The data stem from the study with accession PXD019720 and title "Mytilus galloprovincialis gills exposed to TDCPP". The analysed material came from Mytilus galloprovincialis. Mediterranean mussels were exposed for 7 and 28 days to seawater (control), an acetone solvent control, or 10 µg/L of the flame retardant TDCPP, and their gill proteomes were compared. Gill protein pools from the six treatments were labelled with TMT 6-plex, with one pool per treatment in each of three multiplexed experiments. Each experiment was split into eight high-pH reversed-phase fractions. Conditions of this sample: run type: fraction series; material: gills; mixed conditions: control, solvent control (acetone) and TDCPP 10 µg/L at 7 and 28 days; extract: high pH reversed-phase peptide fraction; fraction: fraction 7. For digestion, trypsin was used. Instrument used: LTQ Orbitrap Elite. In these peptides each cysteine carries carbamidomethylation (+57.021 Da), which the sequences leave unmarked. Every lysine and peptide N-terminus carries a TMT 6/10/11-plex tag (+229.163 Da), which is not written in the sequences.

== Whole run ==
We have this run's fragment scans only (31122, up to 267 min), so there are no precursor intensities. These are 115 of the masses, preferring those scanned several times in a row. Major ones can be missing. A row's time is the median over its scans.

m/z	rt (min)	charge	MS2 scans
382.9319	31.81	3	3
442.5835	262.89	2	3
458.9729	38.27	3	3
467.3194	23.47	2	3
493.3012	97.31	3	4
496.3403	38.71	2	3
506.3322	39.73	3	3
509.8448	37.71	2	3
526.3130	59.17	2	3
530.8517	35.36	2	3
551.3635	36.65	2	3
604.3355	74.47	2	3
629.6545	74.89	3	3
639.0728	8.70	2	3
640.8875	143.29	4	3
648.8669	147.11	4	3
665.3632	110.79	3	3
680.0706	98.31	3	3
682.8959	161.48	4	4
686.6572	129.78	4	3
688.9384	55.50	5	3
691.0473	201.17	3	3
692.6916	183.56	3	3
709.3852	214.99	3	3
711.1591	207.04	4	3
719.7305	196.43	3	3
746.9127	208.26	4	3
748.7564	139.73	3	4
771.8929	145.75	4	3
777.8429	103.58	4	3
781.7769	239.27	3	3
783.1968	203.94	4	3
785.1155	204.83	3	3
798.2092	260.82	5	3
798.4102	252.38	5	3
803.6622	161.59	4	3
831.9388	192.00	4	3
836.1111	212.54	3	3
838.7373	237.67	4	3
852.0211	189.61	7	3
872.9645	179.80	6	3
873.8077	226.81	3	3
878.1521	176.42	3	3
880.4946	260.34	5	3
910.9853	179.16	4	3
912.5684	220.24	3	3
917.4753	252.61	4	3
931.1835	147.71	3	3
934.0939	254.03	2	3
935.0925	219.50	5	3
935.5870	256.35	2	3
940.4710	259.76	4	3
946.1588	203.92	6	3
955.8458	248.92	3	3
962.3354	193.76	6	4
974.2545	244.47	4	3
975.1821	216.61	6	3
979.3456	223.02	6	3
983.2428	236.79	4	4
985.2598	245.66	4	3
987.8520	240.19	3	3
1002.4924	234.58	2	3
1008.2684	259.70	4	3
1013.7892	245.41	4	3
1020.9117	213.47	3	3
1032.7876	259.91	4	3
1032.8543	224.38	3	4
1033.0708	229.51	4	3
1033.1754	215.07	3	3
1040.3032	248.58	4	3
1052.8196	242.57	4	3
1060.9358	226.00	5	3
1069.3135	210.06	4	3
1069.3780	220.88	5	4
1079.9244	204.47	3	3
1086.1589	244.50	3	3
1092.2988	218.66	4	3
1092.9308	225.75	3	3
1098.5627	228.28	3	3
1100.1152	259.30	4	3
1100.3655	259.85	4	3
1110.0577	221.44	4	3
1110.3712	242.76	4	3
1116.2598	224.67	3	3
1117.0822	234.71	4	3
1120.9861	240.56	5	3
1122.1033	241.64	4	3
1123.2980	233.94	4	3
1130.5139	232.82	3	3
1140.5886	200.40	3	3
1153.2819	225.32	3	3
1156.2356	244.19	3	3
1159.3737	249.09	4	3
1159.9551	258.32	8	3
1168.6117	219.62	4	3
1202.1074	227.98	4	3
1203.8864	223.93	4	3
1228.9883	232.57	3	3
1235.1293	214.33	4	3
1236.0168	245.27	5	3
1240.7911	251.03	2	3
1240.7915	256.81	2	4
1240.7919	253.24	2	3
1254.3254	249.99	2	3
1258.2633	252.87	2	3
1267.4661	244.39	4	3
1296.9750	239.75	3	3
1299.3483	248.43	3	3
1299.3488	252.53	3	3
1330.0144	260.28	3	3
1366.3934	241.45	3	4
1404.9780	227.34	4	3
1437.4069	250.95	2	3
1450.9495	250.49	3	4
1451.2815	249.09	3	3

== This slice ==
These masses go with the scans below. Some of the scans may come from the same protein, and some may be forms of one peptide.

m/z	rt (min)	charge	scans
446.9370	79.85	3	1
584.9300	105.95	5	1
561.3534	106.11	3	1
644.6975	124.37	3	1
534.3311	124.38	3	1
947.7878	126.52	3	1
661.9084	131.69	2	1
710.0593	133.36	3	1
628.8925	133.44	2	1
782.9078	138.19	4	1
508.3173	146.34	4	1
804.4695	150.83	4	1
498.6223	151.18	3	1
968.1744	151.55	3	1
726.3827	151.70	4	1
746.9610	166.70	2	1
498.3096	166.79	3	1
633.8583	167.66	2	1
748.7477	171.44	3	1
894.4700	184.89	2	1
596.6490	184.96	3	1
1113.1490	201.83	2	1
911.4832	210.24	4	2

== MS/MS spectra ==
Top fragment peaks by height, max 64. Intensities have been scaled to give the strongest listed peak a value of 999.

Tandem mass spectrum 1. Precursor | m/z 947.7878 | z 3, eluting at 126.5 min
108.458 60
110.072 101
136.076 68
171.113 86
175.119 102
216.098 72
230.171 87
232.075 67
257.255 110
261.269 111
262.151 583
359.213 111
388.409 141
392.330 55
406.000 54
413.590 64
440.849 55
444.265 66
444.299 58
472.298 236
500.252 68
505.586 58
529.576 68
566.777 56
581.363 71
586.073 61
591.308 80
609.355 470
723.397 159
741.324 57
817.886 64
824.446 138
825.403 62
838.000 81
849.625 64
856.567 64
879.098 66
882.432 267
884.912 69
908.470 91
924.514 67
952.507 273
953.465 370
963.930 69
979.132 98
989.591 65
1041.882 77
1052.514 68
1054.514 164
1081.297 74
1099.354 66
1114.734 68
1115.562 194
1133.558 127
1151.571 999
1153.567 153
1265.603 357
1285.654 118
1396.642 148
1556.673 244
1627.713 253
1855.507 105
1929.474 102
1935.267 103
Best candidate: EIHNTQYVACMNPTAGSFTIDSR (0.99)
Protein: Dynein heavy chain, axonemal (MGAL_10B063050, A0A8B6DPS1)
Annotated peaks:
108.458 60 none
110.072 101 imm(H)
136.076 68 imm(Y)
171.113 86 VA internal
175.119 102 y1
216.098 72 NT internal
230.171 87 whole tag
232.075 67 AC internal
257.255 110 none
261.269 111 none
262.151 583 y2
359.213 111 b1
388.409 141 none
392.330 55 none
406.000 54 none
413.590 64 none
440.849 55 none
444.265 66 none
444.299 58 a2
472.298 236 b2
500.252 68 none
505.586 58 none
529.576 68 none
566.777 56 none
581.363 71 a3
586.073 61 none
591.308 80 y5
609.355 470 b3
723.397 159 b4
741.324 57 none
817.886 64 none
824.446 138 b5
825.403 62 y7
838.000 81 none
849.625 64 none
856.567 64 none
879.098 66 none
882.432 267 y8
884.912 69 none
908.470 91 none
924.514 67 a6
952.507 273 b6
953.465 370 y9
963.930 69 none
979.132 98 none
989.591 65 none
1041.882 77 none
1052.514 68 none
1054.514 164 y10
1081.297 74 none
1099.354 66 none
1114.734 68 none
1115.562 194 b7
1133.558 127 y11-H2O
1151.571 999 y11
1153.567 153 none
1265.603 357 y12
1285.654 118 b9
1396.642 148 y13
1556.673 244 y14
1627.713 253 y15
1855.507 105 none
1929.474 102 none
1935.267 103 none

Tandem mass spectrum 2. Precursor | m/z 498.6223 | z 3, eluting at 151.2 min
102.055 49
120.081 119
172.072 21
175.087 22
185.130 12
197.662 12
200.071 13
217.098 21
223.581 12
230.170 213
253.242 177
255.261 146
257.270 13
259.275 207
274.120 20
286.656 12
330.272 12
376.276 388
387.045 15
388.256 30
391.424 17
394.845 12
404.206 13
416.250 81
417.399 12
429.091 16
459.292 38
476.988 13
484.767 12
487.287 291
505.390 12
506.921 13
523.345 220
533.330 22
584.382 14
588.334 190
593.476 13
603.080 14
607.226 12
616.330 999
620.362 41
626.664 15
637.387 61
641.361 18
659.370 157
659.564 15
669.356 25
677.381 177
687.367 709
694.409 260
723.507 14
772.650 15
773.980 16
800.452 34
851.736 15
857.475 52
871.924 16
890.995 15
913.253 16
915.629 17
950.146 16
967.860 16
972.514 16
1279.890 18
Best candidate: WAEAIGNFK (0.99)
Protein: Dynein heavy chain, axonemal (MGAL_10B063050, A0A8B6DPS1)
Annotated peaks:
102.055 49 imm(E)
120.081 119 imm(F)
172.072 21 GN internal
175.087 22 none
185.130 12 AI internal
197.662 12 none
200.071 13 none
217.098 21 none
223.581 12 none
230.170 213 whole tag
253.242 177 none
255.261 146 none
257.270 13 none
259.275 207 none
274.120 20 none
286.656 12 none
330.272 12 none
376.276 388 y1
387.045 15 none
388.256 30 a1
391.424 17 none
394.845 12 none
404.206 13 none
416.250 81 b1
417.399 12 none
429.091 16 none
459.292 38 a2
476.988 13 none
484.767 12 none
487.287 291 b2
505.390 12 none
506.921 13 none
523.345 220 y2
533.330 22 none
584.382 14 none
588.334 190 a3
593.476 13 none
603.080 14 none
607.226 12 none
616.330 999 b3
620.362 41 y3-NH3
626.664 15 none
637.387 61 y3
641.361 18 none
659.370 157 a4
659.564 15 none
669.356 25 b4-H2O
677.381 177 y4-NH3
687.367 709 b4
694.409 260 y4
723.507 14 none
772.650 15 none
773.980 16 none
800.452 34 b5
851.736 15 none
857.475 52 b6
871.924 16 none
890.995 15 none
913.253 16 none
915.629 17 none
950.146 16 none
967.860 16 none
972.514 16 none
1279.890 18 none

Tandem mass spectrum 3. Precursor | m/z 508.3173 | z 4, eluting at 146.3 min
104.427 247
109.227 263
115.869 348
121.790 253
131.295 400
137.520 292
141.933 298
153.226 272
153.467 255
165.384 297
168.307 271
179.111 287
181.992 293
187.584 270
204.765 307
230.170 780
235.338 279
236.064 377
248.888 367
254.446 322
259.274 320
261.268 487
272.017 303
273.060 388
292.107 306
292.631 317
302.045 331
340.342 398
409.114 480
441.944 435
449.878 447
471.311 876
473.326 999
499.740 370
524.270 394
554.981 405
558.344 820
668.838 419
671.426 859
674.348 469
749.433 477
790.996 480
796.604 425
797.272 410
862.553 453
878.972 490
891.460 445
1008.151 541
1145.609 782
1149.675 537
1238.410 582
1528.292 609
Best candidate: LQSLVDKVTDPK (0.90)
Protein: Dyp-type peroxidase C-terminal domain-containing protein (MGAL_10B038734, A0A8B6GYJ9)
Annotated peaks:
104.427 247 none
109.227 263 none
115.869 348 none
121.790 253 none
131.295 400 none
137.520 292 none
141.933 298 none
153.226 272 none
153.467 255 none
165.384 297 none
168.307 271 none
179.111 287 none
181.992 293 none
187.584 270 none
204.765 307 none
230.170 780 whole tag
235.338 279 none
236.064 377 none
248.888 367 none
254.446 322 none
259.274 320 none
261.268 487 none
272.017 303 none
273.060 388 none
292.107 306 none
292.631 317 none
302.045 331 none
340.342 398 none
409.114 480 none
441.944 435 none
449.878 447 none
471.311 876 b2
473.326 999 y2
499.740 370 none
524.270 394 none
554.981 405 none
558.344 820 b3
668.838 419 none
671.426 859 b4
674.348 469 none
749.433 477 none
790.996 480 none
796.604 425 none
797.272 410 none
862.553 453 none
878.972 490 none
891.460 445 none
1008.151 541 none
1145.609 782 none
1149.675 537 none
1238.410 582 none
1528.292 609 none

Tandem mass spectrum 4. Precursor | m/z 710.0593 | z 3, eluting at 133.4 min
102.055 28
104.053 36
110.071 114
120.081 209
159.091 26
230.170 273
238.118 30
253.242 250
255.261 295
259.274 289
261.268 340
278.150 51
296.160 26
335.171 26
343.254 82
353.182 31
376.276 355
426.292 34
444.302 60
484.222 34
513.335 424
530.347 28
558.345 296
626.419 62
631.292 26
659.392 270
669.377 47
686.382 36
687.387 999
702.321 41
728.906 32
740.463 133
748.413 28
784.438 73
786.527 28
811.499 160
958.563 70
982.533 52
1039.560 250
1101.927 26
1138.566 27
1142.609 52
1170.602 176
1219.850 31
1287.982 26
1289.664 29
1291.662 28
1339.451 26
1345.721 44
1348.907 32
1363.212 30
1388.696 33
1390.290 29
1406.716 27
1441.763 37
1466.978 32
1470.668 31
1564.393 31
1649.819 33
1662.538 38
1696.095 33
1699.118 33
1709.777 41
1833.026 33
Best candidate: ITNEPPTGMFANLHK (0.99)
Protein: Dynein heavy chain, axonemal (MGAL_10B063050, A0A8B6DPS1)
Annotated peaks:
102.055 28 imm(E)
104.053 36 imm(M)
110.071 114 imm(H)
120.081 209 imm(F)
159.091 26 none
230.170 273 whole tag
238.118 30 none
253.242 250 none
255.261 295 none
259.274 289 none
261.268 340 none
278.150 51 PPT-H2O internal
296.160 26 PPT internal
335.171 26 none
343.254 82 b1
353.182 31 PPTG internal
376.276 355 y1
426.292 34 b2-H2O
444.302 60 b2
484.222 34 PPTGM internal
513.335 424 y2
530.347 28 a3
558.345 296 b3
626.419 62 y3
631.292 26 PPTGMF internal
659.392 270 a4
669.377 47 b4-H2O
686.382 36 none
687.387 999 b4
702.321 41 none
728.906 32 none
740.463 133 y4
748.413 28 none
784.438 73 b5
786.527 28 none
811.499 160 y5
958.563 70 y6
982.533 52 b7
1039.560 250 b8
1101.927 26 none
1138.566 27 none
1142.609 52 a9
1170.602 176 b9
1219.850 31 none
1287.982 26 none
1289.664 29 none
1291.662 28 none
1339.451 26 none
1345.721 44 none
1348.907 32 none
1363.212 30 none
1388.696 33 b11
1390.290 29 none
1406.716 27 none
1441.763 37 none
1466.978 32 none
1470.668 31 none
1564.393 31 none
1649.819 33 none
1662.538 38 none
1696.095 33 none
1699.118 33 none
1709.777 41 none
1833.026 33 none

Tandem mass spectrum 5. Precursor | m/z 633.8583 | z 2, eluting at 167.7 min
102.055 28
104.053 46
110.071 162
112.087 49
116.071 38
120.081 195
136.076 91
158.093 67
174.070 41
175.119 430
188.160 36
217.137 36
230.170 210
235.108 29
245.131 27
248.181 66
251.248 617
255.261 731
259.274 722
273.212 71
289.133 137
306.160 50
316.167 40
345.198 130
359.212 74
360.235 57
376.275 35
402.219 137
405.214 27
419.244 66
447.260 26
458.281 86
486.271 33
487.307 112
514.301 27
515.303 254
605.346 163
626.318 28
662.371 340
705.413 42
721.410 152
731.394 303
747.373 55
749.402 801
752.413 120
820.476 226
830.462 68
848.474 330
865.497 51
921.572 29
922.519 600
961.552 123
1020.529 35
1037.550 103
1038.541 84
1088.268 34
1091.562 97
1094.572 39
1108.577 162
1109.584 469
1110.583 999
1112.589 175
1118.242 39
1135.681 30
Best candidate: DGLFSVIMR (0.50); alternatively DGLFSVLMR (0.50)
Protein: Dynein heavy chain, axonemal (MGAL_10B063050, A0A8B6DPS1)
Annotated peaks for the leading candidate:
102.055 28 none
104.053 46 imm(M)
110.071 162 none
112.087 49 imm(R-NH3)
116.071 38 none
120.081 195 imm(F)
136.076 91 none
158.093 67 y1-NH3
174.070 41 none
175.119 430 y1
188.160 36 none
217.137 36 IM-CO internal
230.170 210 whole tag
235.108 29 FS internal
245.131 27 IM internal
248.181 66 none
251.248 617 none
255.261 731 none
259.274 722 none
273.212 71 none
289.133 137 y2-NH3
306.160 50 y2
316.167 40 none
345.198 130 b1
359.212 74 none
360.235 57 none
376.275 35 none
402.219 137 b2
405.214 27 GLFS internal
419.244 66 y3
447.260 26 LFSV internal
458.281 86 none
486.271 33 none
487.307 112 a3
514.301 27 none
515.303 254 b3
605.346 163 y5
626.318 28 none
662.371 340 b4
705.413 42 none
721.410 152 a5
731.394 303 b5-H2O
747.373 55 none
749.402 801 b5
752.413 120 y6
820.476 226 a6
830.462 68 b6-H2O
848.474 330 b6
865.497 51 y7
921.572 29 none
922.519 600 y8
961.552 123 b7
1020.529 35 none
1037.550 103 none
1038.541 84 none
1088.268 34 none
1091.562 97 none
1094.572 39 none
1108.577 162 none
1109.584 469 none
1110.583 999 none
1112.589 175 none
1118.242 39 none
1135.681 30 none

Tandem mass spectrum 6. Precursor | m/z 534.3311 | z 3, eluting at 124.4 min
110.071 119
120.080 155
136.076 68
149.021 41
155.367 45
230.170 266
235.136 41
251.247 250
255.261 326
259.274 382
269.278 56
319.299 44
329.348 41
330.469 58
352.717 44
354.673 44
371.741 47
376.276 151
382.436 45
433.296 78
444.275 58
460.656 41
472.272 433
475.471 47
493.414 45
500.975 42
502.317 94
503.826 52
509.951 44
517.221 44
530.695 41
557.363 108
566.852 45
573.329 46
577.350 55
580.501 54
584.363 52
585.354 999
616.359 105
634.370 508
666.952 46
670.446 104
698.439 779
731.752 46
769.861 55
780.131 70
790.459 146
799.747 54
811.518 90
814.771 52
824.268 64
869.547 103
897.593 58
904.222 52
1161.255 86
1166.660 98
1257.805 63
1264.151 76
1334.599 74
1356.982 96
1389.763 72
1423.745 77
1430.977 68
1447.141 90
Best candidate: GNALLIGVGGSGK (0.99)
Protein: Dynein heavy chain, axonemal (MGAL_10B063050, A0A8B6DPS1)
Annotated peaks:
110.071 119 none
120.080 155 none
136.076 68 none
149.021 41 none
155.367 45 none
230.170 266 whole tag
235.136 41 none
251.247 250 none
255.261 326 none
259.274 382 none
269.278 56 none
319.299 44 none
329.348 41 none
330.469 58 none
352.717 44 none
354.673 44 none
371.741 47 none
376.276 151 y1
382.436 45 none
433.296 78 y2
444.275 58 a3
460.656 41 none
472.272 433 b3
475.471 47 none
493.414 45 none
500.975 42 none
502.317 94 y3-H2O
503.826 52 none
509.951 44 none
517.221 44 none
530.695 41 none
557.363 108 a4
566.852 45 none
573.329 46 none
577.350 55 y4
580.501 54 none
584.363 52 none
585.354 999 b4
616.359 105 y5-H2O
634.370 508 y5
666.952 46 none
670.446 104 a5
698.439 779 b5
731.752 46 none
769.861 55 none
780.131 70 none
790.459 146 y7
799.747 54 none
811.518 90 b6
814.771 52 none
824.268 64 none
869.547 103 none
897.593 58 none
904.222 52 none
1161.255 86 none
1166.660 98 none
1257.805 63 none
1264.151 76 none
1334.599 74 none
1356.982 96 none
1389.763 72 none
1423.745 77 none
1430.977 68 none
1447.141 90 none

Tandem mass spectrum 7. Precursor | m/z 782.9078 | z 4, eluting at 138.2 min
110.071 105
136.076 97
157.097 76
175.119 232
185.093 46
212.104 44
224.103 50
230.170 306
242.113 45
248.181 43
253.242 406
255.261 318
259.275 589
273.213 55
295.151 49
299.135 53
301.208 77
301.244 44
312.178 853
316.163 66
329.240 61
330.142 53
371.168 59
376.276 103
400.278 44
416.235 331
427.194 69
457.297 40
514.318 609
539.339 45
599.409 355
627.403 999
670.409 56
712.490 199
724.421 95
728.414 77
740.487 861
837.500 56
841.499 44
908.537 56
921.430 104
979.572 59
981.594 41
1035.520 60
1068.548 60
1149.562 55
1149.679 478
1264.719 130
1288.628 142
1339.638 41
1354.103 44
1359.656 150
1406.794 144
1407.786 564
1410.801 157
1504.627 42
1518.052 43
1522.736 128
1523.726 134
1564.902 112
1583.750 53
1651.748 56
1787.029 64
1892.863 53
Best candidate: VAGGLLPSGGQEYAGYTLNLGNSRPDHR (0.90)
Protein: Limbic system-associated membrane protein (MGAL_10B066282, A0A8B6F200)
Annotated peaks:
110.071 105 imm(H)
136.076 97 imm(Y)
157.097 76 none
175.119 232 y1
185.093 46 none
212.104 44 none
224.103 50 PSG-H2O internal
230.170 306 whole tag
242.113 45 PSG internal
248.181 43 none
253.242 406 none
255.261 318 none
259.275 589 none
273.213 55 none
295.151 49 y2-NH3
299.135 53 PSGG internal
301.208 77 none
301.244 44 a1
312.178 853 y2
316.163 66 none
329.240 61 b1
330.142 53 SGGQ internal
371.168 59 none
376.276 103 none
400.278 44 b2
416.235 331 none
427.194 69 PSGGQ internal
457.297 40 b3
514.318 609 b4
539.339 45 none
599.409 355 a5
627.403 999 b5
670.409 56 none
712.490 199 a6
724.421 95 none
728.414 77 none
740.487 861 b6
837.500 56 none
841.499 44 none
908.537 56 none
921.430 104 y8-NH3
979.572 59 none
981.594 41 b9
1035.520 60 none
1068.548 60 none
1149.562 55 none
1149.679 478 none
1264.719 130 none
1288.628 142 none
1339.638 41 none
1354.103 44 none
1359.656 150 none
1406.794 144 none
1407.786 564 none
1410.801 157 none
1504.627 42 none
1518.052 43 none
1522.736 128 none
1523.726 134 none
1564.902 112 none
1583.750 53 none
1651.748 56 none
1787.029 64 none
1892.863 53 none

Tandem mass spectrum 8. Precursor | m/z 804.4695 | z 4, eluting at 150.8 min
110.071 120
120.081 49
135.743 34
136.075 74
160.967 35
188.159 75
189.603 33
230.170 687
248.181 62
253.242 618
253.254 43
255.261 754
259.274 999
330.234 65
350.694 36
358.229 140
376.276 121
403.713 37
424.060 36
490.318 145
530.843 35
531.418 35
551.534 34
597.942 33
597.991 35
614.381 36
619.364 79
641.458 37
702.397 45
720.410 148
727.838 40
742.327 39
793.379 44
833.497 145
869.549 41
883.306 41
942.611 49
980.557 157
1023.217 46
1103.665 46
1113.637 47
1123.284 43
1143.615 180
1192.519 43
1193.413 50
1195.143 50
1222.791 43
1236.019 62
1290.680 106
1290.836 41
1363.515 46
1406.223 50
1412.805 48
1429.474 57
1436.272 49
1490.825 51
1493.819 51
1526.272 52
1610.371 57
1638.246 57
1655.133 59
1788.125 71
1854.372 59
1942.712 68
Best candidate: GAPLKTPVTEDKFYFLTENK (0.99)
Protein: Electron transfer flavoprotein-ubiquinone oxidoreductase (MGAL_10B066742, A0A8B6ECM9)
Annotated peaks:
110.071 120 none
120.081 49 imm(F)
135.743 34 none
136.075 74 imm(Y)
160.967 35 none
188.159 75 none
189.603 33 none
230.170 687 whole tag
248.181 62 none
253.242 618 none
253.254 43 none
255.261 754 none
259.274 999 none
330.234 65 a2
350.694 36 none
358.229 140 b2
376.276 121 y1
403.713 37 none
424.060 36 none
490.318 145 y2
530.843 35 none
531.418 35 none
551.534 34 none
597.942 33 none
597.991 35 none
614.381 36 none
619.364 79 y3
641.458 37 none
702.397 45 y4-H2O
720.410 148 y4
727.838 40 none
742.327 39 none
793.379 44 none
833.497 145 y5
869.549 41 none
883.306 41 none
942.611 49 none
980.557 157 y6
1023.217 46 none
1103.665 46 none
1113.637 47 none
1123.284 43 none
1143.615 180 y7
1192.519 43 none
1193.413 50 none
1195.143 50 none
1222.791 43 b8
1236.019 62 none
1290.680 106 y8
1290.836 41 none
1363.515 46 none
1406.223 50 none
1412.805 48 none
1429.474 57 none
1436.272 49 none
1490.825 51 none
1493.819 51 none
1526.272 52 none
1610.371 57 none
1638.246 57 none
1655.133 59 none
1788.125 71 none
1854.372 59 none
1942.712 68 none

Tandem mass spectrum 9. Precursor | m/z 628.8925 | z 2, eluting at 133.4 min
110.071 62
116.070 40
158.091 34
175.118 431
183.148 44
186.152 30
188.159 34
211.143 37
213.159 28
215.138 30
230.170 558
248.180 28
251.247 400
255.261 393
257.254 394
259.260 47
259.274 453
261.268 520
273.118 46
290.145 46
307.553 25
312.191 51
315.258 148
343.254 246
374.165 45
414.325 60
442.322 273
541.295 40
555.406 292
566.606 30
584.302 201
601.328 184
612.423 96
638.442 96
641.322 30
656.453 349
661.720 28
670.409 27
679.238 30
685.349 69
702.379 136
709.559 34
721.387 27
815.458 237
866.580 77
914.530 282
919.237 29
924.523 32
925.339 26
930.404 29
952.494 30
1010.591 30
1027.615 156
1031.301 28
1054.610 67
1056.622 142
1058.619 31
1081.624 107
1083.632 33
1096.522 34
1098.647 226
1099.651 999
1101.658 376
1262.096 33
Best candidate: LVITPLTDR (0.98)
Protein: Dynein heavy chain, axonemal (MGAL_10B063050, A0A8B6DPS1)
Annotated peaks:
110.071 62 none
116.070 40 none
158.091 34 y1-NH3
175.118 431 y1
183.148 44 none
186.152 30 none
188.159 34 none
211.143 37 none
213.159 28 none
215.138 30 none
230.170 558 whole tag
248.180 28 none
251.247 400 none
255.261 393 none
257.254 394 none
259.260 47 none
259.274 453 none
261.268 520 none
273.118 46 y2-NH3
290.145 46 y2
307.553 25 none
312.191 51 ITP internal
315.258 148 a1
343.254 246 b1
374.165 45 y3-NH3
414.325 60 a2
442.322 273 b2
541.295 40 none
555.406 292 b3
566.606 30 none
584.302 201 y5-NH3
601.328 184 y5
612.423 96 none
638.442 96 b4-H2O
641.322 30 none
656.453 349 b4
661.720 28 none
670.409 27 none
679.238 30 none
685.349 69 y6-NH3
702.379 136 y6
709.559 34 none
721.387 27 none
815.458 237 y7
866.580 77 none
914.530 282 y8
919.237 29 none
924.523 32 none
925.339 26 none
930.404 29 none
952.494 30 none
1010.591 30 none
1027.615 156 none
1031.301 28 none
1054.610 67 none
1056.622 142 none
1058.619 31 none
1081.624 107 none
1083.632 33 none
1096.522 34 none
1098.647 226 none
1099.651 999 none
1101.658 376 none
1262.096 33 none

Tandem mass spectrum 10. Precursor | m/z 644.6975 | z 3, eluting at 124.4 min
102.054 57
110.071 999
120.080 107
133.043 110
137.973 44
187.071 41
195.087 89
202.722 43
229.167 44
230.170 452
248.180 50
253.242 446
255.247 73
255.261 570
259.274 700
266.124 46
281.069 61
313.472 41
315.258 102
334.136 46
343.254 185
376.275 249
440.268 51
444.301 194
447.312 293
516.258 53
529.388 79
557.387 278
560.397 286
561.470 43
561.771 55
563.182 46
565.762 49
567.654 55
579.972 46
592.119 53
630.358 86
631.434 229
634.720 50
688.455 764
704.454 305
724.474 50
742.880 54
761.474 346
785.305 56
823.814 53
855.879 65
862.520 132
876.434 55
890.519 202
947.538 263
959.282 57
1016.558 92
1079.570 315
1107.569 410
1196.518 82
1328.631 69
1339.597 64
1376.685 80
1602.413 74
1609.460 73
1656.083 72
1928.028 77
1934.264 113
Best candidate: ITIFGEGCHGALAK (0.99)
Protein: Electron transfer flavoprotein-ubiquinone oxidoreductase (MGAL_10B066742, A0A8B6ECM9)
Annotated peaks:
102.054 57 imm(E)
110.071 999 imm(H)
120.080 107 imm(F)
133.043 110 imm(C(cam))
137.973 44 none
187.071 41 GE internal
195.087 89 HG internal
202.722 43 none
229.167 44 none
230.170 452 whole tag
248.180 50 none
253.242 446 none
255.247 73 none
255.261 570 none
259.274 700 none
266.124 46 HGA internal
281.069 61 none
313.472 41 none
315.258 102 a1
334.136 46 FGE internal
343.254 185 b1
376.275 249 y1
440.268 51 none
444.301 194 b2
447.312 293 y2
516.258 53 none
529.388 79 a3
557.387 278 b3
560.397 286 y3
561.470 43 none
561.771 55 none
563.182 46 none
565.762 49 none
567.654 55 none
579.972 46 none
592.119 53 none
630.358 86 none
631.434 229 y4
634.720 50 none
688.455 764 y5
704.454 305 b4
724.474 50 none
742.880 54 none
761.474 346 b5
785.305 56 none
823.814 53 none
855.879 65 none
862.520 132 a6
876.434 55 none
890.519 202 b6
947.538 263 b7
959.282 57 none
1016.558 92 none
1079.570 315 a8
1107.569 410 b8
1196.518 82 none
1328.631 69 none
1339.597 64 none
1376.685 80 none
1602.413 74 none
1609.460 73 none
1656.083 72 none
1928.028 77 none
1934.264 113 none

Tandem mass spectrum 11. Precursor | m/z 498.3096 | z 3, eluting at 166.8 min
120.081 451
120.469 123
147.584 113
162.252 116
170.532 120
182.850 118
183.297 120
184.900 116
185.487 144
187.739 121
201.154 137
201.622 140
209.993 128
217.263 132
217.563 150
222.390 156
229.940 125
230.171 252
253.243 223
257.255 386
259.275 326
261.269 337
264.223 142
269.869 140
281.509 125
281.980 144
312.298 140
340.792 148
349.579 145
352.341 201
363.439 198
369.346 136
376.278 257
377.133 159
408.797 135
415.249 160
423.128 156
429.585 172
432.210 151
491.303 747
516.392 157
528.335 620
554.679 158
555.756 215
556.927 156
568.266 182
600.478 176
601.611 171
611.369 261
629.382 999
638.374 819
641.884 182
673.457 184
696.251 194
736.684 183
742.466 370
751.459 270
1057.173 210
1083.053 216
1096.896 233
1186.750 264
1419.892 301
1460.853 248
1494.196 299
Best candidate: ANLTILFDK (0.99)
Protein: Dynein heavy chain, axonemal (MGAL_10B063050, A0A8B6DPS1)
Annotated peaks:
120.081 451 imm(F)
120.469 123 none
147.584 113 none
162.252 116 none
170.532 120 none
182.850 118 none
183.297 120 none
184.900 116 none
185.487 144 none
187.739 121 none
201.154 137 none
201.622 140 none
209.993 128 none
217.263 132 none
217.563 150 none
222.390 156 none
229.940 125 none
230.171 252 whole tag
253.243 223 none
257.255 386 none
259.275 326 none
261.269 337 none
264.223 142 none
269.869 140 none
281.509 125 none
281.980 144 none
312.298 140 none
340.792 148 none
349.579 145 none
352.341 201 none
363.439 198 none
369.346 136 none
376.278 257 y1
377.133 159 none
408.797 135 none
415.249 160 b2
423.128 156 none
429.585 172 none
432.210 151 none
491.303 747 y2
516.392 157 none
528.335 620 b3
554.679 158 none
555.756 215 none
556.927 156 none
568.266 182 none
600.478 176 none
601.611 171 none
611.369 261 b4-H2O
629.382 999 b4
638.374 819 y3
641.884 182 none
673.457 184 none
696.251 194 none
736.684 183 none
742.466 370 b5
751.459 270 y4
1057.173 210 none
1083.053 216 none
1096.896 233 none
1186.750 264 none
1419.892 301 none
1460.853 248 none
1494.196 299 none

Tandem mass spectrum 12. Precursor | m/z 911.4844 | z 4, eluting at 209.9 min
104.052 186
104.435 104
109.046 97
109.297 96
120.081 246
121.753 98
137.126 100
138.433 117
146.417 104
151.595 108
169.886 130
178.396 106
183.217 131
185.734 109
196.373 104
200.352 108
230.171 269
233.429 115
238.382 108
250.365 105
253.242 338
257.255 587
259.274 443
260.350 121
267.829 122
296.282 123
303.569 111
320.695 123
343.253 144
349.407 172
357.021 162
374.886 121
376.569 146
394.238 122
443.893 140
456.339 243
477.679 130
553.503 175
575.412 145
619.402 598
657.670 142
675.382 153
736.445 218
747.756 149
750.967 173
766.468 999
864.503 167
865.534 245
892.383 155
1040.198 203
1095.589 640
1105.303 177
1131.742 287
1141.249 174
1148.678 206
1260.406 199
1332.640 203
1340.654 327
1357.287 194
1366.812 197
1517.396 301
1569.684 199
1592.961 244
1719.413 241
Best candidate: LIYFVDDMNMPEVDKYFTVQPHTLIR (0.90)
Protein: Dynein heavy chain, axonemal (MGAL_10B063050, A0A8B6DPS1)
Annotated peaks:
104.052 186 imm(M)
104.435 104 none
109.046 97 none
109.297 96 none
120.081 246 imm(F)
121.753 98 none
137.126 100 none
138.433 117 none
146.417 104 none
151.595 108 none
169.886 130 none
178.396 106 none
183.217 131 none
185.734 109 none
196.373 104 none
200.352 108 none
230.171 269 whole tag
233.429 115 none
238.382 108 none
250.365 105 none
253.242 338 none
257.255 587 none
259.274 443 none
260.350 121 none
267.829 122 none
296.282 123 none
303.569 111 none
320.695 123 none
343.253 144 b1
349.407 172 none
357.021 162 none
374.886 121 none
376.569 146 none
394.238 122 none
443.893 140 none
456.339 243 b2
477.679 130 none
553.503 175 none
575.412 145 none
619.402 598 b3
657.670 142 none
675.382 153 none
736.445 218 y6
747.756 149 none
750.967 173 none
766.468 999 b4
864.503 167 y7
865.534 245 b5
892.383 155 none
1040.198 203 none
1095.589 640 b7
1105.303 177 none
1131.742 287 none
1141.249 174 none
1148.678 206 none
1260.406 199 none
1332.640 203 none
1340.654 327 none
1357.287 194 none
1366.812 197 none
1517.396 301 none
1569.684 199 none
1592.961 244 none
1719.413 241 none

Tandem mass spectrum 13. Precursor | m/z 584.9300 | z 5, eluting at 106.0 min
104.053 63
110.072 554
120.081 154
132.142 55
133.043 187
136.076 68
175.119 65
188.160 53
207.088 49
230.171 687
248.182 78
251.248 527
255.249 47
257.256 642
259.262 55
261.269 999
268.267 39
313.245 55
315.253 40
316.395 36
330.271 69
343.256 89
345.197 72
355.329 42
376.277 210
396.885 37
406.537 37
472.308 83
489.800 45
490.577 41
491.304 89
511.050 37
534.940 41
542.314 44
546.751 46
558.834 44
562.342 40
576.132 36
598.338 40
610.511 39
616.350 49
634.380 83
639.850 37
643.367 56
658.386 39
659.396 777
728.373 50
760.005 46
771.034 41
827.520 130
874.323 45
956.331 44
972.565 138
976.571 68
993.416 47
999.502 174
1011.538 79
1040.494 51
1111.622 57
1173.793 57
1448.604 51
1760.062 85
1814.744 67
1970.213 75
Best candidate: DKDVFMTCVVHNKPADK (0.90)
Protein: Limbic system-associated membrane protein (MGAL_10B066282, A0A8B6F200)
Annotated peaks:
104.053 63 imm(M)
110.072 554 imm(H)
120.081 154 imm(F)
132.142 55 none
133.043 187 imm(C(cam))
136.076 68 none
175.119 65 none
188.160 53 none
207.088 49 none
230.171 687 whole tag
248.182 78 none
251.248 527 none
255.249 47 none
257.256 642 none
259.262 55 none
261.269 999 none
268.267 39 none
313.245 55 none
315.253 40 none
316.395 36 none
330.271 69 none
343.256 89 none
345.197 72 b1
355.329 42 none
376.277 210 y1
396.885 37 none
406.537 37 none
472.308 83 none
489.800 45 none
490.577 41 none
491.304 89 y2
511.050 37 none
534.940 41 none
542.314 44 none
546.751 46 none
558.834 44 none
562.342 40 y3
576.132 36 none
598.338 40 none
610.511 39 none
616.350 49 none
634.380 83 y7²⁺
639.850 37 b7-NH3²⁺
643.367 56 none
658.386 39 none
659.396 777 y4
728.373 50 b8²⁺
760.005 46 none
771.034 41 none
827.520 130 none
874.323 45 none
956.331 44 none
972.565 138 none
976.571 68 none
993.416 47 none
999.502 174 none
1011.538 79 none
1040.494 51 none
1111.622 57 none
1173.793 57 none
1448.604 51 none
1760.062 85 none
1814.744 67 none
1970.213 75 none

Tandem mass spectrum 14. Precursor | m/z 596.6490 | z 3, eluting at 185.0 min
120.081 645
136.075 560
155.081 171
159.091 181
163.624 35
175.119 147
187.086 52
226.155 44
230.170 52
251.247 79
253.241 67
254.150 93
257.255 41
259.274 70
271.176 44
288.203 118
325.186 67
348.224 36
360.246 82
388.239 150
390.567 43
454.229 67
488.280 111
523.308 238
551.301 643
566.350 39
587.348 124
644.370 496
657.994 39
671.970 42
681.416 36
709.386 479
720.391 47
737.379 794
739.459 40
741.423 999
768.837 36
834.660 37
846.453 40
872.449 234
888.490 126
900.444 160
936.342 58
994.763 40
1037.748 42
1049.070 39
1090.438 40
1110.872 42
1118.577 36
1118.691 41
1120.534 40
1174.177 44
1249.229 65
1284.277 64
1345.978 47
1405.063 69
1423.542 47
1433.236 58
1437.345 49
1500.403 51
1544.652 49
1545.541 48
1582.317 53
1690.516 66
Best candidate: GTYWYFPGVAELR (0.99)
Protein: Dyp-type peroxidase C-terminal domain-containing protein (MGAL_10B038734, A0A8B6GYJ9)
Annotated peaks:
120.081 645 imm(F)
136.075 560 imm(Y)
155.081 171 PG internal
159.091 181 imm(W)
163.624 35 none
175.119 147 y1
187.086 52 none
226.155 44 none
230.170 52 whole tag
251.247 79 none
253.241 67 none
254.150 93 PGV internal
257.255 41 none
259.274 70 none
271.176 44 y2-NH3
288.203 118 y2
325.186 67 PGVA internal
348.224 36 none
360.246 82 a2
388.239 150 b2
390.567 43 none
454.229 67 PGVAE internal
488.280 111 y4
523.308 238 a3
551.301 643 b3
566.350 39 none
587.348 124 y5
644.370 496 y6
657.994 39 none
671.970 42 none
681.416 36 none
709.386 479 a4
720.391 47 none
737.379 794 b4
739.459 40 none
741.423 999 y7
768.837 36 none
834.660 37 none
846.453 40 none
872.449 234 a5
888.490 126 y8
900.444 160 b5
936.342 58 none
994.763 40 none
1037.748 42 none
1049.070 39 none
1090.438 40 none
1110.872 42 none
1118.577 36 none
1118.691 41 none
1120.534 40 none
1174.177 44 none
1249.229 65 none
1284.277 64 none
1345.978 47 none
1405.063 69 none
1423.542 47 none
1433.236 58 none
1437.345 49 none
1500.403 51 none
1544.652 49 none
1545.541 48 none
1582.317 53 none
1690.516 66 none

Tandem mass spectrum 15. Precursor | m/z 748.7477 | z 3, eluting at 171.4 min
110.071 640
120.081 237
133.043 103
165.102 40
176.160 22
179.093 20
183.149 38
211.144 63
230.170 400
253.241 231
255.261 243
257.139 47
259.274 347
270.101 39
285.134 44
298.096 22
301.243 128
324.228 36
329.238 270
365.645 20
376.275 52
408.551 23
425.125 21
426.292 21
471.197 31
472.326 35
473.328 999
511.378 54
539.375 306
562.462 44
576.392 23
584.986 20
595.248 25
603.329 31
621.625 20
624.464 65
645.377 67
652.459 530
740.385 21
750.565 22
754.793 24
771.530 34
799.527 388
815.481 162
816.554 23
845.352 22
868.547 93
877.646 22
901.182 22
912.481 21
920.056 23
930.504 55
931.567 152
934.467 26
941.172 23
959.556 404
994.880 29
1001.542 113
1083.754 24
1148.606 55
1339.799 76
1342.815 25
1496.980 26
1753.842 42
Best candidate: VPLIFCHFAN(+0.98)GIGDPK (0.99)
Protein: Dynein heavy chain, axonemal (MGAL_10B063050, A0A8B6DPS1)
Annotated peaks:
110.071 640 imm(H)
120.081 237 imm(F)
133.043 103 imm(C(cam))
165.102 40 none
176.160 22 none
179.093 20 none
183.149 38 PL-CO internal
211.144 63 PL internal
230.170 400 whole tag
253.241 231 none
255.261 243 none
257.139 47 HF-CO internal
259.274 347 none
270.101 39 CH-CO internal
285.134 44 HF internal
298.096 22 CH internal
301.243 128 a1
324.228 36 PLI internal
329.238 270 b1
365.645 20 none
376.275 52 y1
408.551 23 none
425.125 21 none
426.292 21 b2
471.197 31 HFAN(+0.98) internal
472.326 35 none
473.328 999 y2
511.378 54 a3
539.375 306 b3
562.462 44 none
576.392 23 none
584.986 20 none
595.248 25 none
603.329 31 none
621.625 20 none
624.464 65 a4
645.377 67 y4
652.459 530 b4
740.385 21 none
750.565 22 none
754.793 24 none
771.530 34 a5
799.527 388 b5
815.481 162 y6
816.554 23 none
845.352 22 none
868.547 93 none
877.646 22 none
901.182 22 none
912.481 21 none
920.056 23 none
930.504 55 y7
931.567 152 a6
934.467 26 none
941.172 23 none
959.556 404 b6
994.880 29 none
1001.542 113 y8
1083.754 24 none
1148.606 55 y9
1339.799 76 none
1342.815 25 none
1496.980 26 none
1753.842 42 none

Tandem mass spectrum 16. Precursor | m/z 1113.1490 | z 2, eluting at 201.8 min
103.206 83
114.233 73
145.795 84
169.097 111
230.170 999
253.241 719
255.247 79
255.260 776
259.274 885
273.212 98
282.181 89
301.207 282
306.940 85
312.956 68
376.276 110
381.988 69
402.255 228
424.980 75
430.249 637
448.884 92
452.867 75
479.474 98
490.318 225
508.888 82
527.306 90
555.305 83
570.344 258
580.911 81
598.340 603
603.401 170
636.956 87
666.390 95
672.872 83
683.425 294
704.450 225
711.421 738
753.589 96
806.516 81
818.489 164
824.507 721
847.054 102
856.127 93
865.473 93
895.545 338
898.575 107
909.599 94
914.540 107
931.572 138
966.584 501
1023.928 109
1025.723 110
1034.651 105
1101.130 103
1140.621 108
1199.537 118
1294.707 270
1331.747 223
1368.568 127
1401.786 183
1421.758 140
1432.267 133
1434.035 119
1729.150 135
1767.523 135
Best candidate: AEPALLAAQEALNTLNK (0.99)
Protein: Dynein heavy chain, axonemal (MGAL_10B063050, A0A8B6DPS1)
Annotated peaks:
103.206 83 none
114.233 73 none
145.795 84 none
169.097 111 PA internal
230.170 999 whole tag
253.241 719 none
255.247 79 none
255.260 776 none
259.274 885 none
273.212 98 a1
282.181 89 PAL internal
301.207 282 b1
306.940 85 none
312.956 68 none
376.276 110 y1
381.988 69 none
402.255 228 a2
424.980 75 none
430.249 637 b2
448.884 92 none
452.867 75 none
479.474 98 none
490.318 225 y2
508.888 82 none
527.306 90 b3
555.305 83 none
570.344 258 a4
580.911 81 none
598.340 603 b4
603.401 170 y3
636.956 87 none
666.390 95 none
672.872 83 none
683.425 294 a5
704.450 225 y4
711.421 738 b5
753.589 96 none
806.516 81 none
818.489 164 y5
824.507 721 b6
847.054 102 none
856.127 93 none
865.473 93 none
895.545 338 b7
898.575 107 none
909.599 94 none
914.540 107 none
931.572 138 y6
966.584 501 b8
1023.928 109 none
1025.723 110 none
1034.651 105 none
1101.130 103 none
1140.621 108 none
1199.537 118 none
1294.707 270 b11
1331.747 223 none
1368.568 127 none
1401.786 183 y11
1421.758 140 none
1432.267 133 none
1434.035 119 none
1729.150 135 none
1767.523 135 none

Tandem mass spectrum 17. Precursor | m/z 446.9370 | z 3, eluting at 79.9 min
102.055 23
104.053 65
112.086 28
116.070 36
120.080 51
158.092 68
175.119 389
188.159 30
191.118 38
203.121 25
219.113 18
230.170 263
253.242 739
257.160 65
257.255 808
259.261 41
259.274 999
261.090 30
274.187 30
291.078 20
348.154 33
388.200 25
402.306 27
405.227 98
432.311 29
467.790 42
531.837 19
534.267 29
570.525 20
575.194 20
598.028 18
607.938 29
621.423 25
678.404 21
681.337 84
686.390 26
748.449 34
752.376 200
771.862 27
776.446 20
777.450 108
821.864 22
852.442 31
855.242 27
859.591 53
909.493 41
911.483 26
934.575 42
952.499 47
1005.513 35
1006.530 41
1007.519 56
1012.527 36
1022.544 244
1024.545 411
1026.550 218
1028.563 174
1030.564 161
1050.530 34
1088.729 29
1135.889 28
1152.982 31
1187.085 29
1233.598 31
Best candidate: KAFEMVR (0.99)
Protein: Dyp-type peroxidase C-terminal domain-containing protein (MGAL_10B038734, A0A8B6GYJ9)
Annotated peaks:
102.055 23 imm(E)
104.053 65 imm(M)
112.086 28 imm(R-NH3)
116.070 36 none
120.080 51 imm(F)
158.092 68 y1-NH3
175.119 389 y1
188.159 30 none
191.118 38 none
203.121 25 none
219.113 18 none
230.170 263 whole tag
253.242 739 none
257.160 65 y2-NH3
257.255 808 none
259.261 41 none
259.274 999 none
261.090 30 none
274.187 30 y2
291.078 20 none
348.154 33 none
388.200 25 y3-NH3
402.306 27 none
405.227 98 y3
432.311 29 none
467.790 42 b4²⁺
531.837 19 none
534.267 29 y4
570.525 20 none
575.194 20 none
598.028 18 none
607.938 29 none
621.423 25 none
678.404 21 none
681.337 84 y5
686.390 26 none
748.449 34 none
752.376 200 y6
771.862 27 none
776.446 20 none
777.450 108 none
821.864 22 none
852.442 31 none
855.242 27 none
859.591 53 none
909.493 41 none
911.483 26 none
934.575 42 b4
952.499 47 none
1005.513 35 none
1006.530 41 none
1007.519 56 none
1012.527 36 none
1022.544 244 none
1024.545 411 none
1026.550 218 none
1028.563 174 none
1030.564 161 none
1050.530 34 none
1088.729 29 none
1135.889 28 none
1152.982 31 none
1187.085 29 none
1233.598 31 none

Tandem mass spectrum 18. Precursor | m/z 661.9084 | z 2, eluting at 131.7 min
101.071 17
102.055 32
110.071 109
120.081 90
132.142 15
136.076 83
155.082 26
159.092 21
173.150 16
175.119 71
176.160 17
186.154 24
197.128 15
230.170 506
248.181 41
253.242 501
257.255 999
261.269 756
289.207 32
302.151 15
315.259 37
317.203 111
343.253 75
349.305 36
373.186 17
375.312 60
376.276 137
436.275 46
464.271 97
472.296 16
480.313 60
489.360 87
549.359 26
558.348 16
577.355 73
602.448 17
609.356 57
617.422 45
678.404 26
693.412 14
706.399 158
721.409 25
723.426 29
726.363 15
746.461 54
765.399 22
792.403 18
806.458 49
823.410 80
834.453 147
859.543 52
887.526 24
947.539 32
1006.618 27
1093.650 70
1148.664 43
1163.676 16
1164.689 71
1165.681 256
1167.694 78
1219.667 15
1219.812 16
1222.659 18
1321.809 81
Best candidate: SFLEQIK (0.99)
Protein: Dynein heavy chain, axonemal (MGAL_10B063050, A0A8B6DPS1)
Annotated peaks:
101.071 17 imm(Q)
102.055 32 imm(E)
110.071 109 none
120.081 90 imm(F)
132.142 15 none
136.076 83 none
155.082 26 none
159.092 21 none
173.150 16 none
175.119 71 none
176.160 17 none
186.154 24 none
197.128 15 none
230.170 506 whole tag
248.181 41 none
253.242 501 none
257.255 999 none
261.269 756 none
289.207 32 a1
302.151 15 none
315.259 37 none
317.203 111 b1
343.253 75 none
349.305 36 none
373.186 17 none
375.312 60 none
376.276 137 y1
436.275 46 a2
464.271 97 b2
472.296 16 none
480.313 60 none
489.360 87 y2
549.359 26 a3
558.348 16 none
577.355 73 b3
602.448 17 none
609.356 57 none
617.422 45 y3
678.404 26 a4
693.412 14 none
706.399 158 b4
721.409 25 none
723.426 29 none
726.363 15 none
746.461 54 y4
765.399 22 none
792.403 18 none
806.458 49 a5
823.410 80 none
834.453 147 b5
859.543 52 y5
887.526 24 none
947.539 32 b6
1006.618 27 y6
1093.650 70 none
1148.664 43 none
1163.676 16 none
1164.689 71 none
1165.681 256 none
1167.694 78 none
1219.667 15 none
1219.812 16 none
1222.659 18 none
1321.809 81 none

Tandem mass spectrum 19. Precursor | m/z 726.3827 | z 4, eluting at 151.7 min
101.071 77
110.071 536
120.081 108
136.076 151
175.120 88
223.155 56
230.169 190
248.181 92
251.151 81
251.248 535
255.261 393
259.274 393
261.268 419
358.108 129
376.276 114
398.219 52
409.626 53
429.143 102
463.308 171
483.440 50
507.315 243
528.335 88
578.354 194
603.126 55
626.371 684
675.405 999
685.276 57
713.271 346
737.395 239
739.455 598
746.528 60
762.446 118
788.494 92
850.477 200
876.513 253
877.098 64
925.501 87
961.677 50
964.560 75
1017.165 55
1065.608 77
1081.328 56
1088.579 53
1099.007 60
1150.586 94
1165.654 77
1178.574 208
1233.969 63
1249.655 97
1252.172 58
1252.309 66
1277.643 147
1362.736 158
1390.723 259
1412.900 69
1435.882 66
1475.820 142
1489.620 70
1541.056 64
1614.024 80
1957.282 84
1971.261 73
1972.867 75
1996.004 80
Best candidate: LANPHYQPEMQAQTTLINFTVTR (0.90)
Protein: Dynein heavy chain, axonemal (MGAL_10B063050, A0A8B6DPS1)
Annotated peaks:
101.071 77 imm(Q)
110.071 536 imm(H)
120.081 108 imm(F)
136.076 151 imm(Y)
175.120 88 y1
223.155 56 none
230.169 190 whole tag
248.181 92 none
251.151 81 none
251.248 535 none
255.261 393 none
259.274 393 none
261.268 419 none
358.108 129 none
376.276 114 none
398.219 52 none
409.626 53 none
429.143 102 none
463.308 171 none
483.440 50 none
507.315 243 none
528.335 88 b3
578.354 194 none
603.126 55 none
626.371 684 none
675.405 999 none
685.276 57 none
713.271 346 none
737.395 239 y6
739.455 598 none
746.528 60 none
762.446 118 b5
788.494 92 none
850.477 200 y7
876.513 253 none
877.098 64 none
925.501 87 b6
961.677 50 none
964.560 75 none
1017.165 55 none
1065.608 77 none
1081.328 56 none
1088.579 53 none
1099.007 60 none
1150.586 94 none
1165.654 77 y10
1178.574 208 none
1233.969 63 none
1249.655 97 none
1252.172 58 none
1252.309 66 none
1277.643 147 none
1362.736 158 none
1390.723 259 none
1412.900 69 none
1435.882 66 none
1475.820 142 none
1489.620 70 none
1541.056 64 none
1614.024 80 none
1957.282 84 none
1971.261 73 none
1972.867 75 none
1996.004 80 none

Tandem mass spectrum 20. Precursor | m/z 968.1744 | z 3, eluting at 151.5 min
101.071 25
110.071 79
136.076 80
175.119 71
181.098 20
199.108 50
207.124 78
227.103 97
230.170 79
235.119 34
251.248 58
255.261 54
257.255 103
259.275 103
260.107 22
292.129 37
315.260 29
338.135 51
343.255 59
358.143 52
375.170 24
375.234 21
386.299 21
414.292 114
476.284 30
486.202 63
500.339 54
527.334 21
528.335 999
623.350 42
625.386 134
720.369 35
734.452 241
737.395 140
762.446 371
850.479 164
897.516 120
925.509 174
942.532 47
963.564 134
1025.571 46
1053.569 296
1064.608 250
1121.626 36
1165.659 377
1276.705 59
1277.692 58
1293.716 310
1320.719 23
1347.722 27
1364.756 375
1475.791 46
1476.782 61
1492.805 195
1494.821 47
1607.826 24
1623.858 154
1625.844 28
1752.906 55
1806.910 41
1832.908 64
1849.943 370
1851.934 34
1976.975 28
The same neutral mass as scan 19, in a different charge state and at about the same time. The peaks in common include scan 19's b3, b5, b6, y1, y6, y7 and y10.
Best candidate: LANPHYQPEMQAQTTLINFTVTR (0.99)
Protein: Dynein heavy chain, axonemal (MGAL_10B063050, A0A8B6DPS1)
Annotated peaks:
101.071 25 imm(Q)
110.071 79 imm(H)
136.076 80 imm(Y)
175.119 71 y1
181.098 20 none
199.108 50 PE-CO internal
207.124 78 PH-CO internal
227.103 97 PE internal
230.170 79 whole tag
235.119 34 PH internal
251.248 58 none
255.261 54 none
257.255 103 none
259.275 103 none
260.107 22 MQ internal
292.129 37 YQ internal
315.260 29 a1
338.135 51 none
343.255 59 b1
358.143 52 PEM internal
375.170 24 none
375.234 21 y3
386.299 21 a2
414.292 114 b2
476.284 30 y4
486.202 63 QPEM internal
500.339 54 a3
527.334 21 none
528.335 999 b3
623.350 42 y5
625.386 134 b4
720.369 35 y6-NH3
734.452 241 a5
737.395 140 y6
762.446 371 b5
850.479 164 y7
897.516 120 a6
925.509 174 b6
942.532 47 none
963.564 134 y8
1025.571 46 a7
1053.569 296 b7
1064.608 250 y9
1121.626 36 none
1165.659 377 y10
1276.705 59 none
1277.692 58 none
1293.716 310 y11
1320.719 23 none
1347.722 27 y12-NH3
1364.756 375 y12
1475.791 46 y13-NH3
1476.782 61 y13-NH3 isotope
1492.805 195 y13
1494.821 47 none
1607.826 24 none
1623.858 154 y14
1625.844 28 none
1752.906 55 y15
1806.910 41 none
1832.908 64 y16-NH3
1849.943 370 y16
1851.934 34 none
1976.975 28 none

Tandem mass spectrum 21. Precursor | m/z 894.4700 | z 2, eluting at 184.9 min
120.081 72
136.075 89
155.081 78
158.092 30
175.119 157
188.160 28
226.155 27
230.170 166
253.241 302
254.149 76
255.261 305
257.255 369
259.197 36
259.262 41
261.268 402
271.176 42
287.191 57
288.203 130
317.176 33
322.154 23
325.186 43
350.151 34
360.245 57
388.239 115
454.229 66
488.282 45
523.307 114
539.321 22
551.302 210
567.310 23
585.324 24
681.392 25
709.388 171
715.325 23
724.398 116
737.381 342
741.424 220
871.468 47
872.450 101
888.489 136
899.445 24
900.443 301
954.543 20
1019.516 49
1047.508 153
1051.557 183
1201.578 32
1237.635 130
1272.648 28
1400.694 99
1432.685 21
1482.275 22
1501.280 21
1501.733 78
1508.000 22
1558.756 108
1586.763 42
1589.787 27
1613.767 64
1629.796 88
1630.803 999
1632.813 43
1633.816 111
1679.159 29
Same neutral mass as scan 14, at another charge and at about the same time. Recurring here: scan 14's b3, b4, b5, y1, y2, y4, y7 and y8.
Best candidate: GTYWYFPGVAELR (0.99)
Protein: Dyp-type peroxidase C-terminal domain-containing protein (MGAL_10B038734, A0A8B6GYJ9)
Annotated peaks:
120.081 72 imm(F)
136.075 89 imm(Y)
155.081 78 PG internal
158.092 30 y1-NH3
175.119 157 y1
188.160 28 none
226.155 27 none
230.170 166 whole tag
253.241 302 none
254.149 76 PGV internal
255.261 305 none
257.255 369 none
259.197 36 a1
259.262 41 none
261.268 402 none
271.176 42 y2-NH3
287.191 57 b1
288.203 130 y2
317.176 33 none
322.154 23 YW-CO internal
325.186 43 PGVA internal
350.151 34 YW internal
360.245 57 a2
388.239 115 b2
454.229 66 PGVAE internal
488.282 45 y4
523.307 114 a3
539.321 22 none
551.302 210 b3
567.310 23 PGVAEL internal
585.324 24 none
681.392 25 none
709.388 171 a4
715.325 23 none
724.398 116 y7-NH3
737.381 342 b4
741.424 220 y7
871.468 47 y8-NH3
872.450 101 a5
888.489 136 y8
899.445 24 none
900.443 301 b5
954.543 20 none
1019.516 49 a6
1047.508 153 b6
1051.557 183 y9
1201.578 32 b8
1237.635 130 y10
1272.648 28 none
1400.694 99 y11
1432.685 21 none
1482.275 22 none
1501.280 21 none
1501.733 78 y12
1508.000 22 none
1558.756 108 none
1586.763 42 none
1589.787 27 none
1613.767 64 none
1629.796 88 none
1630.803 999 none
1632.813 43 none
1633.816 111 none
1679.159 29 none

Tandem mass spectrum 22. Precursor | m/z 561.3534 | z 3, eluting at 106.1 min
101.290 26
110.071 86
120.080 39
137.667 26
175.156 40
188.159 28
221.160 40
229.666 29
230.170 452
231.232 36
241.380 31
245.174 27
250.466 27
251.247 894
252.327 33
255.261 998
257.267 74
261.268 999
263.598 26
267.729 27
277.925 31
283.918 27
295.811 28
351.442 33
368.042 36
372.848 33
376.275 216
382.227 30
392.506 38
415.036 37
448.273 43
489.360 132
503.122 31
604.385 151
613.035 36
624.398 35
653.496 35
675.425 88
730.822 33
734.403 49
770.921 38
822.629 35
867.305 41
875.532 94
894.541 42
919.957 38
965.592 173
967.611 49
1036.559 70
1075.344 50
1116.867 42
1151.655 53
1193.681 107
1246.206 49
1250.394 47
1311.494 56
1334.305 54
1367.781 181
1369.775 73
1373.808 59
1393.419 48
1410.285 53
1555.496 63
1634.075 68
Best candidate: KGYSIADLK (0.90)
Protein: Dynein heavy chain, axonemal (MGAL_10B063050, A0A8B6DPS1)
Annotated peaks:
101.290 26 none
110.071 86 none
120.080 39 none
137.667 26 none
175.156 40 none
188.159 28 none
221.160 40 none
229.666 29 none
230.170 452 whole tag
231.232 36 none
241.380 31 none
245.174 27 none
250.466 27 none
251.247 894 none
252.327 33 none
255.261 998 none
257.267 74 none
261.268 999 none
263.598 26 none
267.729 27 none
277.925 31 none
283.918 27 none
295.811 28 none
351.442 33 none
368.042 36 none
372.848 33 none
376.275 216 y1
382.227 30 none
392.506 38 none
415.036 37 none
448.273 43 none
489.360 132 y2
503.122 31 none
604.385 151 y3
613.035 36 none
624.398 35 none
653.496 35 none
675.425 88 y4
730.822 33 none
734.403 49 none
770.921 38 none
822.629 35 none
867.305 41 none
875.532 94 y6
894.541 42 b4
919.957 38 none
965.592 173 none
967.611 49 none
1036.559 70 none
1075.344 50 none
1116.867 42 none
1151.655 53 none
1193.681 107 b7
1246.206 49 none
1250.394 47 none
1311.494 56 none
1334.305 54 none
1367.781 181 none
1369.775 73 none
1373.808 59 none
1393.419 48 none
1410.285 53 none
1555.496 63 none
1634.075 68 none

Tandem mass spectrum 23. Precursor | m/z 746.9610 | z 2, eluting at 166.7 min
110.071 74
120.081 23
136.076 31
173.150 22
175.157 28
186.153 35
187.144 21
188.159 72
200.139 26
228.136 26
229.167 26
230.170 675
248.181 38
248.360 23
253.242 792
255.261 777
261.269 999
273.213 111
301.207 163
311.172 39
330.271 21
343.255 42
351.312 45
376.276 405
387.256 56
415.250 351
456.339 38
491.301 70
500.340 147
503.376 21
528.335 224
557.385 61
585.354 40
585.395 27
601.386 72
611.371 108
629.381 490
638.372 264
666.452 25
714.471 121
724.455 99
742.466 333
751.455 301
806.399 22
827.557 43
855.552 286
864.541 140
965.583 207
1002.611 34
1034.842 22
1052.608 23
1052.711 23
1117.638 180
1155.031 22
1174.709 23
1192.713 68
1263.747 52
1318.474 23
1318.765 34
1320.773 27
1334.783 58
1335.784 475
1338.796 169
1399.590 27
The same neutral mass as scan 11, in a different charge state and at about the same time. Recurring here: scan 11's b2, b3, b4, b5, y1, y2, y3 and y4.
Best candidate: ANLTILFDK (0.99)
Protein: Dynein heavy chain, axonemal (MGAL_10B063050, A0A8B6DPS1)
Annotated peaks:
110.071 74 none
120.081 23 imm(F)
136.076 31 none
173.150 22 none
175.157 28 none
186.153 35 none
187.144 21 none
188.159 72 none
200.139 26 NL-CO internal
228.136 26 NL internal
229.167 26 none
230.170 675 whole tag
248.181 38 none
248.360 23 none
253.242 792 none
255.261 777 none
261.269 999 none
273.213 111 a1
301.207 163 b1
311.172 39 none
330.271 21 none
343.255 42 none
351.312 45 none
376.276 405 y1
387.256 56 a2
415.250 351 b2
456.339 38 none
491.301 70 y2
500.340 147 a3
503.376 21 none
528.335 224 b3
557.385 61 none
585.354 40 none
585.395 27 none
601.386 72 a4
611.371 108 b4-H2O
629.381 490 b4
638.372 264 y3
666.452 25 none
714.471 121 a5
724.455 99 b5-H2O
742.466 333 b5
751.455 301 y4
806.399 22 none
827.557 43 a6
855.552 286 b6
864.541 140 y5
965.583 207 y6
1002.611 34 b7
1034.842 22 none
1052.608 23 none
1052.711 23 none
1117.638 180 b8
1155.031 22 none
1174.709 23 y8-H2O
1192.713 68 y8
1263.747 52 none
1318.474 23 none
1318.765 34 none
1320.773 27 none
1334.783 58 none
1335.784 475 none
1338.796 169 none
1399.590 27 none

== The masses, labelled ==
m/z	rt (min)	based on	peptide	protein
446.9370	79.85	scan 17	KAFEMVR	Dyp-type peroxidase C-terminal domain-containing protein (A0A8B6GYJ9)
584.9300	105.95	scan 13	DKDVFMTCVVHNKPADK	Limbic system-associated membrane protein (A0A8B6F200)
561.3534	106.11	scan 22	KGYSIADLK	Dynein heavy chain, axonemal (A0A8B6DPS1)
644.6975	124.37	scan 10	ITIFGEGCHGALAK	Electron transfer flavoprotein-ubiquinone oxidoreductase (A0A8B6ECM9)
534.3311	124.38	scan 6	GNALLIGVGGSGK	Dynein heavy chain, axonemal (A0A8B6DPS1)
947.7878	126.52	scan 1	EIHNTQYVACMNPTAGSFTIDSR	Dynein heavy chain, axonemal (A0A8B6DPS1)
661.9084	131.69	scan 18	SFLEQIK	Dynein heavy chain, axonemal (A0A8B6DPS1)
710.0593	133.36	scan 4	ITNEPPTGMFANLHK	Dynein heavy chain, axonemal (A0A8B6DPS1)
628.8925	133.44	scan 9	LVITPLTDR	Dynein heavy chain, axonemal (A0A8B6DPS1)
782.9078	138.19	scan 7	VAGGLLPSGGQEYAGYTLNLGNSRPDHR	Limbic system-associated membrane protein (A0A8B6F200)
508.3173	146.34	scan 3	LQSLVDKVTDPK	Dyp-type peroxidase C-terminal domain-containing protein (A0A8B6GYJ9)
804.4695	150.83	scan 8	GAPLKTPVTEDKFYFLTENK	Electron transfer flavoprotein-ubiquinone oxidoreductase (A0A8B6ECM9)
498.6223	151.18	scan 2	WAEAIGNFK	Dynein heavy chain, axonemal (A0A8B6DPS1)
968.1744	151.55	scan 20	LANPHYQPEMQAQTTLINFTVTR	Dynein heavy chain, axonemal (A0A8B6DPS1)
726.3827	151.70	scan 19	LANPHYQPEMQAQTTLINFTVTR	Dynein heavy chain, axonemal (A0A8B6DPS1)
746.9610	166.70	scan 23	ANLTILFDK	Dynein heavy chain, axonemal (A0A8B6DPS1)
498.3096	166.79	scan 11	ANLTILFDK	Dynein heavy chain, axonemal (A0A8B6DPS1)
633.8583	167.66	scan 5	DGLFSVIMR (I or L uncertain)	Dynein heavy chain, axonemal (A0A8B6DPS1)
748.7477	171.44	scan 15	VPLIFCHFAN(+0.98)GIGDPK	Dynein heavy chain, axonemal (A0A8B6DPS1)
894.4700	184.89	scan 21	GTYWYFPGVAELR	Dyp-type peroxidase C-terminal domain-containing protein (A0A8B6GYJ9)
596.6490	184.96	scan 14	GTYWYFPGVAELR	Dyp-type peroxidase C-terminal domain-containing protein (A0A8B6GYJ9)
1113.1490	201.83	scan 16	AEPALLAAQEALNTLNK	Dynein heavy chain, axonemal (A0A8B6DPS1)
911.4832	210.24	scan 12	LIYFVDDMNMPEVDKYFTVQPHTLIR	Dynein heavy chain, axonemal (A0A8B6DPS1)

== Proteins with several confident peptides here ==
- Scans 1, 2, 4, 5, 6, 9, 11, 12, 15, 16, 18, 19, 20, 22 and 23: 13 peptides of Dynein heavy chain, axonemal (MGAL_10B063050, A0A8B6DPS1). These scans cover residues 1820-1828, 2180-2188, 2289-2297, 2516-2541, 2559-2581, 2727-2742, 2794-2806, 2828-2836, 3018-3024, 3128-3144, 3338-3346, 3533-3555 and 3990-4004 of its 4464 residues.
- Scans 3, 14, 17 and 21: 3 peptides of Dyp-type peroxidase C-terminal domain-containing protein (MGAL_10B038734, A0A8B6GYJ9). These scans cover residues 117-128, 308-314 and 370-382 of its 385 residues.
- Scans 7 and 13: 2 peptides of Limbic system-associated membrane protein (MGAL_10B066282, A0A8B6F200). These scans cover residues 45-61 and 176-203 of its 365 residues.
- Scans 8 and 10: 2 peptides of Electron transfer flavoprotein-ubiquinone oxidoreductase (MGAL_10B066742, A0A8B6ECM9). These scans cover residues 122-141 and 228-241 of its 605 residues.